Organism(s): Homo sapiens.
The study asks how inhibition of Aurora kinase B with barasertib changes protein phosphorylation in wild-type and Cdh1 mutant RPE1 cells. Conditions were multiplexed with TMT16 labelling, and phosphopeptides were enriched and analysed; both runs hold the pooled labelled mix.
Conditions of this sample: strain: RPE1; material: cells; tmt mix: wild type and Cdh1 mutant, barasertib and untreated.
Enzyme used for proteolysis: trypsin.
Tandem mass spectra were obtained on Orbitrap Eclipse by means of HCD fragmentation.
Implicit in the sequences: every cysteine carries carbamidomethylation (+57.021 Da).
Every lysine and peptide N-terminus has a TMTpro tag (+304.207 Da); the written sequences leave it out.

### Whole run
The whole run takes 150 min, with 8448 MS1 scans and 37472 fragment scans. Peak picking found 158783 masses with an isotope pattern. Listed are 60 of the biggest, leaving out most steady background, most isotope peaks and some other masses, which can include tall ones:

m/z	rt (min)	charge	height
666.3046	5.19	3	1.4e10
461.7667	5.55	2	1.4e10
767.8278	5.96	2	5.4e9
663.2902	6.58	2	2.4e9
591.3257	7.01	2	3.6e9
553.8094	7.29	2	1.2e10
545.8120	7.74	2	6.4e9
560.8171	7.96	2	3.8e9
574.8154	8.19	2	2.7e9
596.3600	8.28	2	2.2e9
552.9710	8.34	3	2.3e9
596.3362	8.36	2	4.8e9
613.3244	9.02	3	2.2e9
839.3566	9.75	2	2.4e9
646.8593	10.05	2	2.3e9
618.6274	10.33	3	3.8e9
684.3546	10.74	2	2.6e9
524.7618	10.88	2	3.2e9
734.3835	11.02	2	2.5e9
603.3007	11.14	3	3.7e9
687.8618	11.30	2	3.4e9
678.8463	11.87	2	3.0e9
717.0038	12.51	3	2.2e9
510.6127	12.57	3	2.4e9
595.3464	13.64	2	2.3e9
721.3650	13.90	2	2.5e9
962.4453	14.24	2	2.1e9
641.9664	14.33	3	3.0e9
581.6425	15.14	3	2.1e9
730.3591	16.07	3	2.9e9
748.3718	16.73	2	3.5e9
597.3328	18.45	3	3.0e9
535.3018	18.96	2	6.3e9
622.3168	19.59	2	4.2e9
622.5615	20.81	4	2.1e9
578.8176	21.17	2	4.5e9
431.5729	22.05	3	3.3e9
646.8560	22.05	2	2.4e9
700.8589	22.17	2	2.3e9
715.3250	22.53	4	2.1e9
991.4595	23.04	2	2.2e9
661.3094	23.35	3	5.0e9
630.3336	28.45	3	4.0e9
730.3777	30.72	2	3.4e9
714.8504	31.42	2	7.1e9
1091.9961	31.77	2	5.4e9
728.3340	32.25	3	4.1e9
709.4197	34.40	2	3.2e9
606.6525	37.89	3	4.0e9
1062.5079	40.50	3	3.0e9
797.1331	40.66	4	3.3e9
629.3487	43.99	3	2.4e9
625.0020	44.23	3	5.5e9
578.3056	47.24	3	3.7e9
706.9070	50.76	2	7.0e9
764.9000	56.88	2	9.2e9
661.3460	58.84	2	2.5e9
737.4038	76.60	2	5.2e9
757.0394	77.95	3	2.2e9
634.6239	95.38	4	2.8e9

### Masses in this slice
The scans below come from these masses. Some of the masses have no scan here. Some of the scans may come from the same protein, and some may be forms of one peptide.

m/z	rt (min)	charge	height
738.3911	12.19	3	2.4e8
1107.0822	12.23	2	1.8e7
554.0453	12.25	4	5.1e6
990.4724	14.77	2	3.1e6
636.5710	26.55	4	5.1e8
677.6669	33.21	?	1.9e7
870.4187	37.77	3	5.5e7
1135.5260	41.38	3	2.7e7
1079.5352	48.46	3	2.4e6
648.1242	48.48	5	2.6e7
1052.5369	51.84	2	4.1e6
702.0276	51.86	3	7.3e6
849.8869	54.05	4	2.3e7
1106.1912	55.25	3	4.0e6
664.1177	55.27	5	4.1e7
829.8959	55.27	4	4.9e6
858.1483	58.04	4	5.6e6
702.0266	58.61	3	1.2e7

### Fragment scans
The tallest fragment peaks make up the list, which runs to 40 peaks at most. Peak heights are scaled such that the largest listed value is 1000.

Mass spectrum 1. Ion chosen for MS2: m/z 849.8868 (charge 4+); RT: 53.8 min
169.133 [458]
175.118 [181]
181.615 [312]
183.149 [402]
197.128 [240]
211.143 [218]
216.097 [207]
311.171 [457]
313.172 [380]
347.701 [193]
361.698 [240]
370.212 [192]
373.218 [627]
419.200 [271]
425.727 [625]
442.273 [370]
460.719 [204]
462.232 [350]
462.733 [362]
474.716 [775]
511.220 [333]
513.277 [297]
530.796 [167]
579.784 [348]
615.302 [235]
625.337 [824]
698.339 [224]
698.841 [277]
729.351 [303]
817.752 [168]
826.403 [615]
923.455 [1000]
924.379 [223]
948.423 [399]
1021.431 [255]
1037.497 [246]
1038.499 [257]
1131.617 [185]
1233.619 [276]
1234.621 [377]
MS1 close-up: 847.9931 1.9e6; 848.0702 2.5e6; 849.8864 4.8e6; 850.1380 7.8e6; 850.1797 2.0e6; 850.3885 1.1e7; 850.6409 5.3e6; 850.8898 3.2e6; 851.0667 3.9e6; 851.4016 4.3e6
Proposed peptide: HGGS(ph)PQPLATT(ph)PLSQEPVNPPSEAS(ph)PTR, probability 60% or HGGS(ph)PQPLATTPLS(ph)QEPVNPPSEAS(ph)PTR, probability 25% or HGGS(ph)PQPLAT(ph)TPLSQEPVNPPSEAS(ph)PTR, probability 10%
Positional isomers that this scan does not fully resolve.
Protein: Serine/arginine repetitive matrix protein 2 (SRRM2, Q9UQ35)
Annotation for the leading candidate: y1 175.12; y3 373.22; y8 924.38; y9 1021.43; y9^2 511.22; b1 442.27; b6 948.42; b6^2 474.72; b8^2 579.78; b9^2 615.30; y5-H3PO4 513.28; y7-H3PO4 729.35; y8-H3PO4 826.40; y9-H3PO4 923.46; y9-H3PO4^2 462.23; y10-H3PO4 1037.50; y12-H3PO4 1233.62; b4-H3PO4 625.34; b4-H3PO4^2 313.17; b5-H3PO4^2 361.70; b6-H3PO4^2 425.73; b8-H3PO4^2 530.80; b9-H3PO4 1131.62; int PV-CO 169.13; int PL-CO 183.15; int PV 197.13; int PL 211.14; int SQ 216.10; int PVN 311.17; y9-H3PO4^2+i 462.73; y10-H3PO4+i 1038.50; y12-H3PO4+i 1234.62

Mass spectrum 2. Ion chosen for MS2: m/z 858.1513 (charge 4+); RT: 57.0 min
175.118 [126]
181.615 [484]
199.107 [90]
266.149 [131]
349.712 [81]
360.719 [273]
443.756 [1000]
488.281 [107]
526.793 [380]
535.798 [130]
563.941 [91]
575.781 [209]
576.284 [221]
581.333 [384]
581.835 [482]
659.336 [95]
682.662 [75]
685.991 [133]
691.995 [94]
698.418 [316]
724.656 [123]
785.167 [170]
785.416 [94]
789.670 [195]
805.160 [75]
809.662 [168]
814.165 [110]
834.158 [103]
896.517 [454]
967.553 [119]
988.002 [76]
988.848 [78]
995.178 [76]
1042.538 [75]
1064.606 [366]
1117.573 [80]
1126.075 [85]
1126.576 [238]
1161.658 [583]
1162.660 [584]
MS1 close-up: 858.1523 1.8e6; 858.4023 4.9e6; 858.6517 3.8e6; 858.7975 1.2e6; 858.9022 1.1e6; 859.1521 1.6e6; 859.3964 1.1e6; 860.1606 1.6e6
Proposed peptide: SATRPS(ph)PS(ph)PERSS(ph)TGPEPPAPTPLLAER, probability 30% or SATRPS(ph)PS(ph)PERS(ph)STGPEPPAPTPLLAER, probability 30% or SATRPS(ph)PS(ph)PERSST(ph)GPEPPAPTPLLAER, probability 20%
Positional isomers that this scan does not fully resolve.
Protein: Serine/arginine repetitive matrix protein 2 (SRRM2, Q9UQ35), if the peptide is right
Annotation for the leading candidate: y1 175.12; y4 488.28; y6 698.42; y6^2 349.71; y8 896.52; y9 967.55; y10 1064.61; y11 1161.66; y11^2 581.33; b4^2 360.72; y20-H3PO4^2 1042.54; b6-H3PO4^2 443.76; b8-H3PO4^2 575.78; int PT 199.11; int PPA 266.15; b8-H3PO4^2+i 576.28; y11^2+i 581.84; y11+i 1162.66

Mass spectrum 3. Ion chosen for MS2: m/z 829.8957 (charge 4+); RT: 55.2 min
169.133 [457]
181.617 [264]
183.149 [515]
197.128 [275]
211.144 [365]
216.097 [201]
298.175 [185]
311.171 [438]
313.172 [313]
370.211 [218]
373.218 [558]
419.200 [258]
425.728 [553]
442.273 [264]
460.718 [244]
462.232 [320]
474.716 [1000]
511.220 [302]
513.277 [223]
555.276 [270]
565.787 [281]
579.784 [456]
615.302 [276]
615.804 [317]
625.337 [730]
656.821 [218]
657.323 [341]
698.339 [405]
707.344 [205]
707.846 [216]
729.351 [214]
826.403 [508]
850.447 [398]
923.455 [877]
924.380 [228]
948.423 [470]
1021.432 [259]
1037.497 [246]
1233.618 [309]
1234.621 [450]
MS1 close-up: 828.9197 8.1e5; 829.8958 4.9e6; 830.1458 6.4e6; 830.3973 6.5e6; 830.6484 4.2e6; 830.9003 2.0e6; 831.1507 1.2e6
Proposed peptide: HGGS(ph)PQPLATTPLSQEPVNPPSEAS(ph)PTR, probability 90%
Protein: Serine/arginine repetitive matrix protein 2 (SRRM2, Q9UQ35)
Annotation: y3 373.22; y8 924.38; y9 1021.43; y9^2 511.22; b1 442.27; b6 948.42; b6^2 474.72; b8^2 579.78; b9^2 615.30; y5-H3PO4 513.28; y7-H3PO4 729.35; y8-H3PO4 826.40; y9-H3PO4 923.46; y9-H3PO4^2 462.23; y10-H3PO4 1037.50; y12-H3PO4 1233.62; b4-H3PO4 625.34; b4-H3PO4^2 313.17; b6-H3PO4 850.45; b6-H3PO4^2 425.73; b10-H2O^2 656.82; b11-H2O^2 707.34; int PV-CO 169.13; int PL-CO 183.15; int PV 197.13; int PL 211.14; int SQ 216.10; int PLS 298.18; int PVN 311.17; int PLSQE 555.28; b9^2+i 615.80; b10-H2O^2+i 657.32; b11-H2O^2+i 707.85; y12-H3PO4+i 1234.62

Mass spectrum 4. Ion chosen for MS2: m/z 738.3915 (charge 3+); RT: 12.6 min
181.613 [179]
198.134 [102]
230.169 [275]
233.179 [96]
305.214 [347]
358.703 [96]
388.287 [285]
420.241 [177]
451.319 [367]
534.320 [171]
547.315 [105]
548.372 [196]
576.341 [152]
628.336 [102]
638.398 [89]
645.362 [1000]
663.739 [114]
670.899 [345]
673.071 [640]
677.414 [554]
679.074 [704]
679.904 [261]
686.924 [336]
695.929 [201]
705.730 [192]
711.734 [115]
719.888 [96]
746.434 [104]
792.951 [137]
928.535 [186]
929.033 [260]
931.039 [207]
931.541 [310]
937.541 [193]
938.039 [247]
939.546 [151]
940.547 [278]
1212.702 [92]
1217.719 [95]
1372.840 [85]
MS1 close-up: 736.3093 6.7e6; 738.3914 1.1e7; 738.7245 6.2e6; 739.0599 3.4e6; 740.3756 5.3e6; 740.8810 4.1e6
Proposed peptide: DRS(ph)PPKS(ph)PEK, probability 99%
Protein: Serine/arginine repetitive matrix protein 2 (SRRM2, Q9UQ35)
Annotation: y1 451.32; y3 677.41; b1 420.24; b2 576.34; y4-H3PO4 746.43; y6-H3PO4^2 638.40; y7-H3PO4 1372.84; y7-H3PO4^2 686.92; b3-H3PO4 645.36; b7-H3PO4^2 719.89; parent-H3PO4^3 705.73; intact tag 305.21

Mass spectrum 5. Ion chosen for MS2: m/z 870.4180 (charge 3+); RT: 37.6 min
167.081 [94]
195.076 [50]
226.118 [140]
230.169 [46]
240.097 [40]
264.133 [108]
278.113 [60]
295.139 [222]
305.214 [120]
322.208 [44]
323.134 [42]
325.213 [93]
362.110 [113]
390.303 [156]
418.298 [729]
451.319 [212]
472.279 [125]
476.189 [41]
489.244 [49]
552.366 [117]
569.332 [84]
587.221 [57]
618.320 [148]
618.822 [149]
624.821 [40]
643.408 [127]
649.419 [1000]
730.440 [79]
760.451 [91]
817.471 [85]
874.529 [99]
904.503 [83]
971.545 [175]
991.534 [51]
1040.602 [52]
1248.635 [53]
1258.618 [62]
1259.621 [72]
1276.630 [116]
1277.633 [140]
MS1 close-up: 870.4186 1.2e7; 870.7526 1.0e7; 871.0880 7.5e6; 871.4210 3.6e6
Proposed peptide: LPQSSSSESS(ph)PPS(ph)PQPTK, probability 75% or LPQSSSSES(ph)SPPS(ph)PQPTK, probability 20%
Positional isomers that this scan does not fully resolve.
Protein: Serine/arginine repetitive matrix protein 2 (SRRM2, Q9UQ35)
Annotation for the leading candidate: y1 451.32; y2 552.37; y3 649.42; y3^2 325.21; y5 874.53; y8^2 618.32; b1 418.30; b3 643.41; b4 730.44; b5 817.47; b6 904.50; b7 991.53; y4-NH3 760.45; y6-H3PO4^2 472.28; y7-H3PO4 1040.60; y8-H3PO4^2 569.33; b10-H3PO4 1276.63; a1 390.30; int PQ 226.12; int S(ph)PP 362.11; int PPS(ph)PQ 587.22; intact tag 305.21; y8^2+i 618.82; b10-H3PO4+i 1277.63

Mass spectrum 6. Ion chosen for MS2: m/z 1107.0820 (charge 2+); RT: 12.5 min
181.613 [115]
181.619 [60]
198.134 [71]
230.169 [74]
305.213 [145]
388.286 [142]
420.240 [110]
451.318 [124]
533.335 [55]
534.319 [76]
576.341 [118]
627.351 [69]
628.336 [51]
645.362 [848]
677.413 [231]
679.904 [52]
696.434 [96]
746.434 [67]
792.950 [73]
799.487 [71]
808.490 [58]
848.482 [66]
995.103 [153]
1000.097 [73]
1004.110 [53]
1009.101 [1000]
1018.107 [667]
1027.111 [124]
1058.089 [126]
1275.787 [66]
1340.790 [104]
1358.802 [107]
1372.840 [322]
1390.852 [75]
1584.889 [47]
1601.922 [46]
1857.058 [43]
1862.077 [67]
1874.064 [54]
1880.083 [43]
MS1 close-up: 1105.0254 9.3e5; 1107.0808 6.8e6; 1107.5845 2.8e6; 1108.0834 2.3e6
Same neutral mass as scan 4, at another charge and at about the same time. Recurring here: scan 4's b1, b2, y1 and y3.
Proposed peptide: DRS(ph)PPKS(ph)PEK, probability 99%
Protein: Serine/arginine repetitive matrix protein 2 (SRRM2, Q9UQ35)
Annotation: y1 451.32; y3 677.41; b1 420.24; b2 576.34; y4-H3PO4 746.43; y6-H3PO4 1275.79; y7-H3PO4 1372.84; y9-H3PO4^2 848.48; b3-H3PO4 645.36; parent-H3PO4^2 1058.09; intact tag 305.21

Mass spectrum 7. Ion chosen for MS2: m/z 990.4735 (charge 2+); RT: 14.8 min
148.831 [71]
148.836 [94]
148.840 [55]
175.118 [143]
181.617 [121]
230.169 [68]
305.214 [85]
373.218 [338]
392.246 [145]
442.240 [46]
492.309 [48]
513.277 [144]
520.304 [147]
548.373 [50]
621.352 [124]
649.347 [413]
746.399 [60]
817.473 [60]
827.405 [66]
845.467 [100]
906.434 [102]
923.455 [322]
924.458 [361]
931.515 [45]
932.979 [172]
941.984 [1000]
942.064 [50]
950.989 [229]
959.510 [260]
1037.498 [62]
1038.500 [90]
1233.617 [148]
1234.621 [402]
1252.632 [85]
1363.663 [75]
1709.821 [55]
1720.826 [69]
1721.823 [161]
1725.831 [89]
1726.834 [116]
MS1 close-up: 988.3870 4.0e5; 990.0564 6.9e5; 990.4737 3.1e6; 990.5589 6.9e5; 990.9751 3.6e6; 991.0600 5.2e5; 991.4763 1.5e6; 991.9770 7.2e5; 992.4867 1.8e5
Proposed peptide: SQEPVNPPSEAS(ph)PTR, probability 98%
Protein: Serine/arginine repetitive matrix protein 2 (SRRM2, Q9UQ35)
Annotation: y1 175.12; y3 373.22; b1 392.25; b2 520.30; b3 649.35; b4 746.40; b5 845.47; b6 959.51; y4-H3PO4 442.24; y5-H3PO4 513.28; y9-H3PO4 923.46; y10-H3PO4 1037.50; y12-H3PO4 1233.62; a2 492.31; a3 621.35; a5 817.47; a6 931.52; intact tag 305.21; y9-H3PO4+i 924.46

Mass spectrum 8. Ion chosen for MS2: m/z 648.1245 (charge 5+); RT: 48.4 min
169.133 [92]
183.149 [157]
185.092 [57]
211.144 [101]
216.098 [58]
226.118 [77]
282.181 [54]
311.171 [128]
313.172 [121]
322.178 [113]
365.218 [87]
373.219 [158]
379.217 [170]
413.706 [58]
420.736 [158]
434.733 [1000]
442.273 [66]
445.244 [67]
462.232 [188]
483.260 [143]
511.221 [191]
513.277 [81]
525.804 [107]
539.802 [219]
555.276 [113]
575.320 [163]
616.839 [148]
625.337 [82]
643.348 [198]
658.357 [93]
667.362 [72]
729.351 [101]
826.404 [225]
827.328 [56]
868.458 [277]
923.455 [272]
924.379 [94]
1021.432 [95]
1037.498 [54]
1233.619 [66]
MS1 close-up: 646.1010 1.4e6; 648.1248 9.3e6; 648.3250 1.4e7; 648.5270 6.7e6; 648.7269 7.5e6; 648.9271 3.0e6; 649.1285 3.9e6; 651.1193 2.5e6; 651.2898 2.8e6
Relative to scan 3, this peptide measures about 79.97 Da lighter. Shared peaks include that scan's b1, y3, y8, y9 and y9^2. Shifted by that mass, divided by the ion's charge: that scan's b6 to 868.46, b6^2 to 434.73, b8^2 to 539.80, b9^2 to 575.32.
Proposed peptide: HGGSPQPLATTPLSQEPVNPPSEAS(ph)PTR, probability 85%
Protein: Serine/arginine repetitive matrix protein 2 (SRRM2, Q9UQ35)
Annotation: y3 373.22; y7 827.33; y8 924.38; y9 1021.43; y9^2 511.22; b1 442.27; b4 643.35; b4^2 322.18; b6 868.46; b6^2 434.73; b7^2 483.26; b8^2 539.80; b9^2 575.32; y5-H3PO4 513.28; y7-H3PO4 729.35; y8-H3PO4 826.40; y8-H3PO4^2 413.71; y9-H3PO4 923.46; y9-H3PO4^2 462.23; y10-H3PO4 1037.50; y12-H3PO4 1233.62; b4-H2O 625.34; b4-H2O^2 313.17; b10-H2O^2 616.84; b11-H2O^2 667.36; int PL-CO 183.15; int SP 185.09; int PL 211.14; int SQ 216.10; int PQ 226.12; int PLA 282.18; int PVN 311.17; int PLSQE 555.28

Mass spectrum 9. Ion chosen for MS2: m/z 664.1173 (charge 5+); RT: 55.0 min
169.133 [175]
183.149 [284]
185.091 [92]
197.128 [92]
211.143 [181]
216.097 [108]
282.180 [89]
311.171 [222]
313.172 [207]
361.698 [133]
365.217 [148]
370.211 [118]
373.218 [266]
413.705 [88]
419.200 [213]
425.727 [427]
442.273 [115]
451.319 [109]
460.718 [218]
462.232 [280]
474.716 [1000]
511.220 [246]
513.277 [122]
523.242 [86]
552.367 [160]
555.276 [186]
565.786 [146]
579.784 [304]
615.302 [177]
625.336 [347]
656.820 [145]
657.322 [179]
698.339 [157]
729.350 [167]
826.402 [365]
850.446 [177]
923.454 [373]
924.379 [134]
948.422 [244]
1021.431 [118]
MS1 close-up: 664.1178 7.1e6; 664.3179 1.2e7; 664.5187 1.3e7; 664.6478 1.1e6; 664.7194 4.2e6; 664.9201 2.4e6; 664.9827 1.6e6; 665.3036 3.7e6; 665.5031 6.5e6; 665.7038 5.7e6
Same neutral mass as scan 3, in a different charge state and at about the same time. Shared peaks include scan 3's b6, b6^2, b8^2, b9^2, y3, y8, y9 and y9^2.
Proposed peptide: HGGS(ph)PQPLATTPLSQEPVNPPSEAS(ph)PTR, probability 85%
Protein: Serine/arginine repetitive matrix protein 2 (SRRM2, Q9UQ35)
Annotation: y3 373.22; y8 924.38; y9 1021.43; y9^2 511.22; b1 442.27; b6 948.42; b6^2 474.72; b7^2 523.24; b8^2 579.78; b9^2 615.30; y5-H3PO4 513.28; y7-H3PO4 729.35; y8-H3PO4 826.40; y8-H3PO4^2 413.71; y9-H3PO4 923.45; y9-H3PO4^2 462.23; b4-H3PO4 625.34; b4-H3PO4^2 313.17; b5-H3PO4^2 361.70; b6-H3PO4 850.45; b6-H3PO4^2 425.73; b10-H2O^2 656.82; int PV-CO 169.13; int PL-CO 183.15; int PS 185.09; int PV 197.13; int PL 211.14; int SQ 216.10; int PLA 282.18; int PVN 311.17; int PLSQE 555.28; b10-H2O^2+i 657.32

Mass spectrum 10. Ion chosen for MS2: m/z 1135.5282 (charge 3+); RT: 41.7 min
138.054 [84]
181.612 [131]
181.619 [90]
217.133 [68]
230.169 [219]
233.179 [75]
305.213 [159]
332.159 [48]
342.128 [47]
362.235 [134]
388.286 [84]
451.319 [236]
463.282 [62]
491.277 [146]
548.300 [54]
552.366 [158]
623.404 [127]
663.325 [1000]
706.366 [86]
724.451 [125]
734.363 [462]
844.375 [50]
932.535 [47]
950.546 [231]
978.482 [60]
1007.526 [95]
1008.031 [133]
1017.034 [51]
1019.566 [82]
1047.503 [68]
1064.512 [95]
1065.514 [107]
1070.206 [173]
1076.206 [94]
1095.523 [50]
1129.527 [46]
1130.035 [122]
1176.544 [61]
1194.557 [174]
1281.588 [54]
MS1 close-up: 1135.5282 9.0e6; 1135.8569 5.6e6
Proposed peptide: GEGDAPFSEPGTTSTQRPS(ph)S(ph)PETATK at M+1, probability 35% or GEGDAPFSEPGTTS(ph)TQRPSS(ph)PETATK at M+1, probability 20% or GEGDAPFSEPGT(ph)TSTQRPSS(ph)PETATK at M+1, probability 15% or GEGDAPFSEPGTT(ph)STQRPSS(ph)PETATK at M+1, probability 10%
Positional isomers that this scan does not fully resolve.
Protein: Serine/arginine repetitive matrix protein 2 (SRRM2, Q9UQ35), if the peptide is right
Annotation for the leading candidate: y1 451.32; y2 552.37; y3 623.40; y4 724.45; y6 950.55; b1 362.24; b2 491.28; b3 548.30; b4 663.33; b5 734.36; b7 978.48; b8 1065.51; b9 1194.56; y6-H2O 932.54; y7-H3PO4 1019.57; b8-H2O 1047.50; b9-H2O 1176.54; a2 463.28; a5 706.37; int PFS 332.16; intact tag 305.21

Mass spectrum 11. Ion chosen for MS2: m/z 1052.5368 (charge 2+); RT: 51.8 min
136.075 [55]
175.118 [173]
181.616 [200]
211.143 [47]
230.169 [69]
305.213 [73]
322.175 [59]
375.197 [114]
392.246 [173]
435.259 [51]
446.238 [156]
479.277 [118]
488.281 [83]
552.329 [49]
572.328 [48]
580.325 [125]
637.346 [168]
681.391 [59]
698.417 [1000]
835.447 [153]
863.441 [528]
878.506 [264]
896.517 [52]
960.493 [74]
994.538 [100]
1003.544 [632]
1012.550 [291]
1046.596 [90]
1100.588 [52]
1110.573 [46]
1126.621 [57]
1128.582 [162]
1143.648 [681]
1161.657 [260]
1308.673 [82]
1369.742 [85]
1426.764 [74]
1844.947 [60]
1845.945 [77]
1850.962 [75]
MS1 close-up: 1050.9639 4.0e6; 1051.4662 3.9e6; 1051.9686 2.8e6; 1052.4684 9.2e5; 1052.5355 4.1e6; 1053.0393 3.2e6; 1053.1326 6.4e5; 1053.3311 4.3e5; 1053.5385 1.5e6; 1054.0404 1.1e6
Proposed peptide: SSTGPEPPAPT(ph)PLLAER, probability 99%
Protein: Serine/arginine repetitive matrix protein 2 (SRRM2, Q9UQ35)
Annotation: y1 175.12; y3 375.20; y4 488.28; y6 698.42; b1 392.25; b2 479.28; b3 580.33; b4 637.35; b6 863.44; b7 960.49; b9 1128.58; y6-NH3 681.39; y8-H3PO4 878.51; y10-H3PO4 1046.60; y11-H3PO4 1143.65; y11-H3PO4^2 572.33; y13-H3PO4 1369.74; y14-H3PO4 1426.76; b9-H2O 1110.57; b11-H3PO4 1308.67; a3 552.33; a6 835.45; a9 1100.59; parent-H3PO4^2 1003.54; int PL 211.14; intact tag 305.21

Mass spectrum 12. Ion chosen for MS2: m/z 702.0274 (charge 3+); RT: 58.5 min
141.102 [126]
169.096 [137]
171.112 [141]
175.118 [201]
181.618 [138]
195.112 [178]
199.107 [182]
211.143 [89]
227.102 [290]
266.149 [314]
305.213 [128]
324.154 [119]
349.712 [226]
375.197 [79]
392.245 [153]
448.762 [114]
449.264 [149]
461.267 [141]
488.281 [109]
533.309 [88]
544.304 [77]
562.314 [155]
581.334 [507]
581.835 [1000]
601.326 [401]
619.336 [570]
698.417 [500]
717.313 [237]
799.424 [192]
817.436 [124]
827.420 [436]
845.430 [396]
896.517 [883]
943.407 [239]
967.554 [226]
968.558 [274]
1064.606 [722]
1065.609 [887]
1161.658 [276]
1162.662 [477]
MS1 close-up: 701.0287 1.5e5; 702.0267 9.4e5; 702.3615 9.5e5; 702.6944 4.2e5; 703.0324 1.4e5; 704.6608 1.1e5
Same neutral mass as scan 11, at another charge, but 7 min later. A modification may sit on another residue here, which would move the fragments between the two sites. The peaks in common include that scan's b1, y1, y3, y4 and y6.
Proposed peptide: SS(ph)TGPEPPAPTPLLAER, probability 75% or SST(ph)GPEPPAPTPLLAER, probability 20%
Positional isomers that this scan does not fully resolve.
Protein: Serine/arginine repetitive matrix protein 2 (SRRM2, Q9UQ35)
Annotation for the leading candidate: y1 175.12; y3 375.20; y4 488.28; y6 698.42; y6^2 349.71; y8 896.52; y8^2 448.76; y9 967.55; y10 1064.61; y11 1161.66; y11^2 581.33; b1 392.25; b4 717.31; b6 943.41; b2-H3PO4 461.27; b3-H3PO4 562.31; b4-H3PO4 619.34; b6-H3PO4 845.43; int PA-CO 141.10; int PA 169.10; int PT-CO 171.11; int PP 195.11; int PT 199.11; int PL 211.14; int PE 227.10; int PPA 266.15; int PEP 324.15; intact tag 305.21; y9+i 968.56; y10+i 1065.61

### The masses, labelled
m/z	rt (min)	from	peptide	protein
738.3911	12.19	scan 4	DRS(ph)PPKS(ph)PEK	SRRM2
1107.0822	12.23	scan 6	DRS(ph)PPKS(ph)PEK	SRRM2
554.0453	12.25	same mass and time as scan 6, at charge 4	DRS(ph)PPKS(ph)PEK	SRRM2
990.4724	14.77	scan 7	SQEPVNPPSEAS(ph)PTR	SRRM2
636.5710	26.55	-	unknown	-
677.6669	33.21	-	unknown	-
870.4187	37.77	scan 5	LPQSSSSESS(ph)PPS(ph)PQPTK (site uncertain)	SRRM2
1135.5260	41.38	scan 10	GEGDAPFSEPGTTSTQRPS(ph)S(ph)PETATK at M+1 (only a guess)	SRRM2, if the peptide is right
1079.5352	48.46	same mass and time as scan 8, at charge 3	HGGSPQPLATTPLSQEPVNPPSEAS(ph)PTR	SRRM2
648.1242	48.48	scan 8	HGGSPQPLATTPLSQEPVNPPSEAS(ph)PTR	SRRM2
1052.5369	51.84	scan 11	SSTGPEPPAPT(ph)PLLAER	SRRM2
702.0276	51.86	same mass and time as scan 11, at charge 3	SSTGPEPPAPT(ph)PLLAER	SRRM2
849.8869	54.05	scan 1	HGGS(ph)PQPLATT(ph)PLSQEPVNPPSEAS(ph)PTR (site uncertain)	SRRM2
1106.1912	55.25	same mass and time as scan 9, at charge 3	HGGS(ph)PQPLATTPLSQEPVNPPSEAS(ph)PTR	SRRM2
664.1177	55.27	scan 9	HGGS(ph)PQPLATTPLSQEPVNPPSEAS(ph)PTR	SRRM2
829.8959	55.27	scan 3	HGGS(ph)PQPLATTPLSQEPVNPPSEAS(ph)PTR	SRRM2
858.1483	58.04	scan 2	SATRPS(ph)PS(ph)PERSS(ph)TGPEPPAPTPLLAER (only a guess)	SRRM2, if the peptide is right
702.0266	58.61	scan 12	SS(ph)TGPEPPAPTPLLAER (site uncertain)	SRRM2

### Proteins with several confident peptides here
- Scans 1, 3, 4, 5, 6, 7, 8, 9, 11 and 12: 5 peptides of Serine/arginine repetitive matrix protein 2 (SRRM2, Q9UQ35). These scans cover residues 357-429 of its 2752 residues. Scans 2 and 10 may belong here too.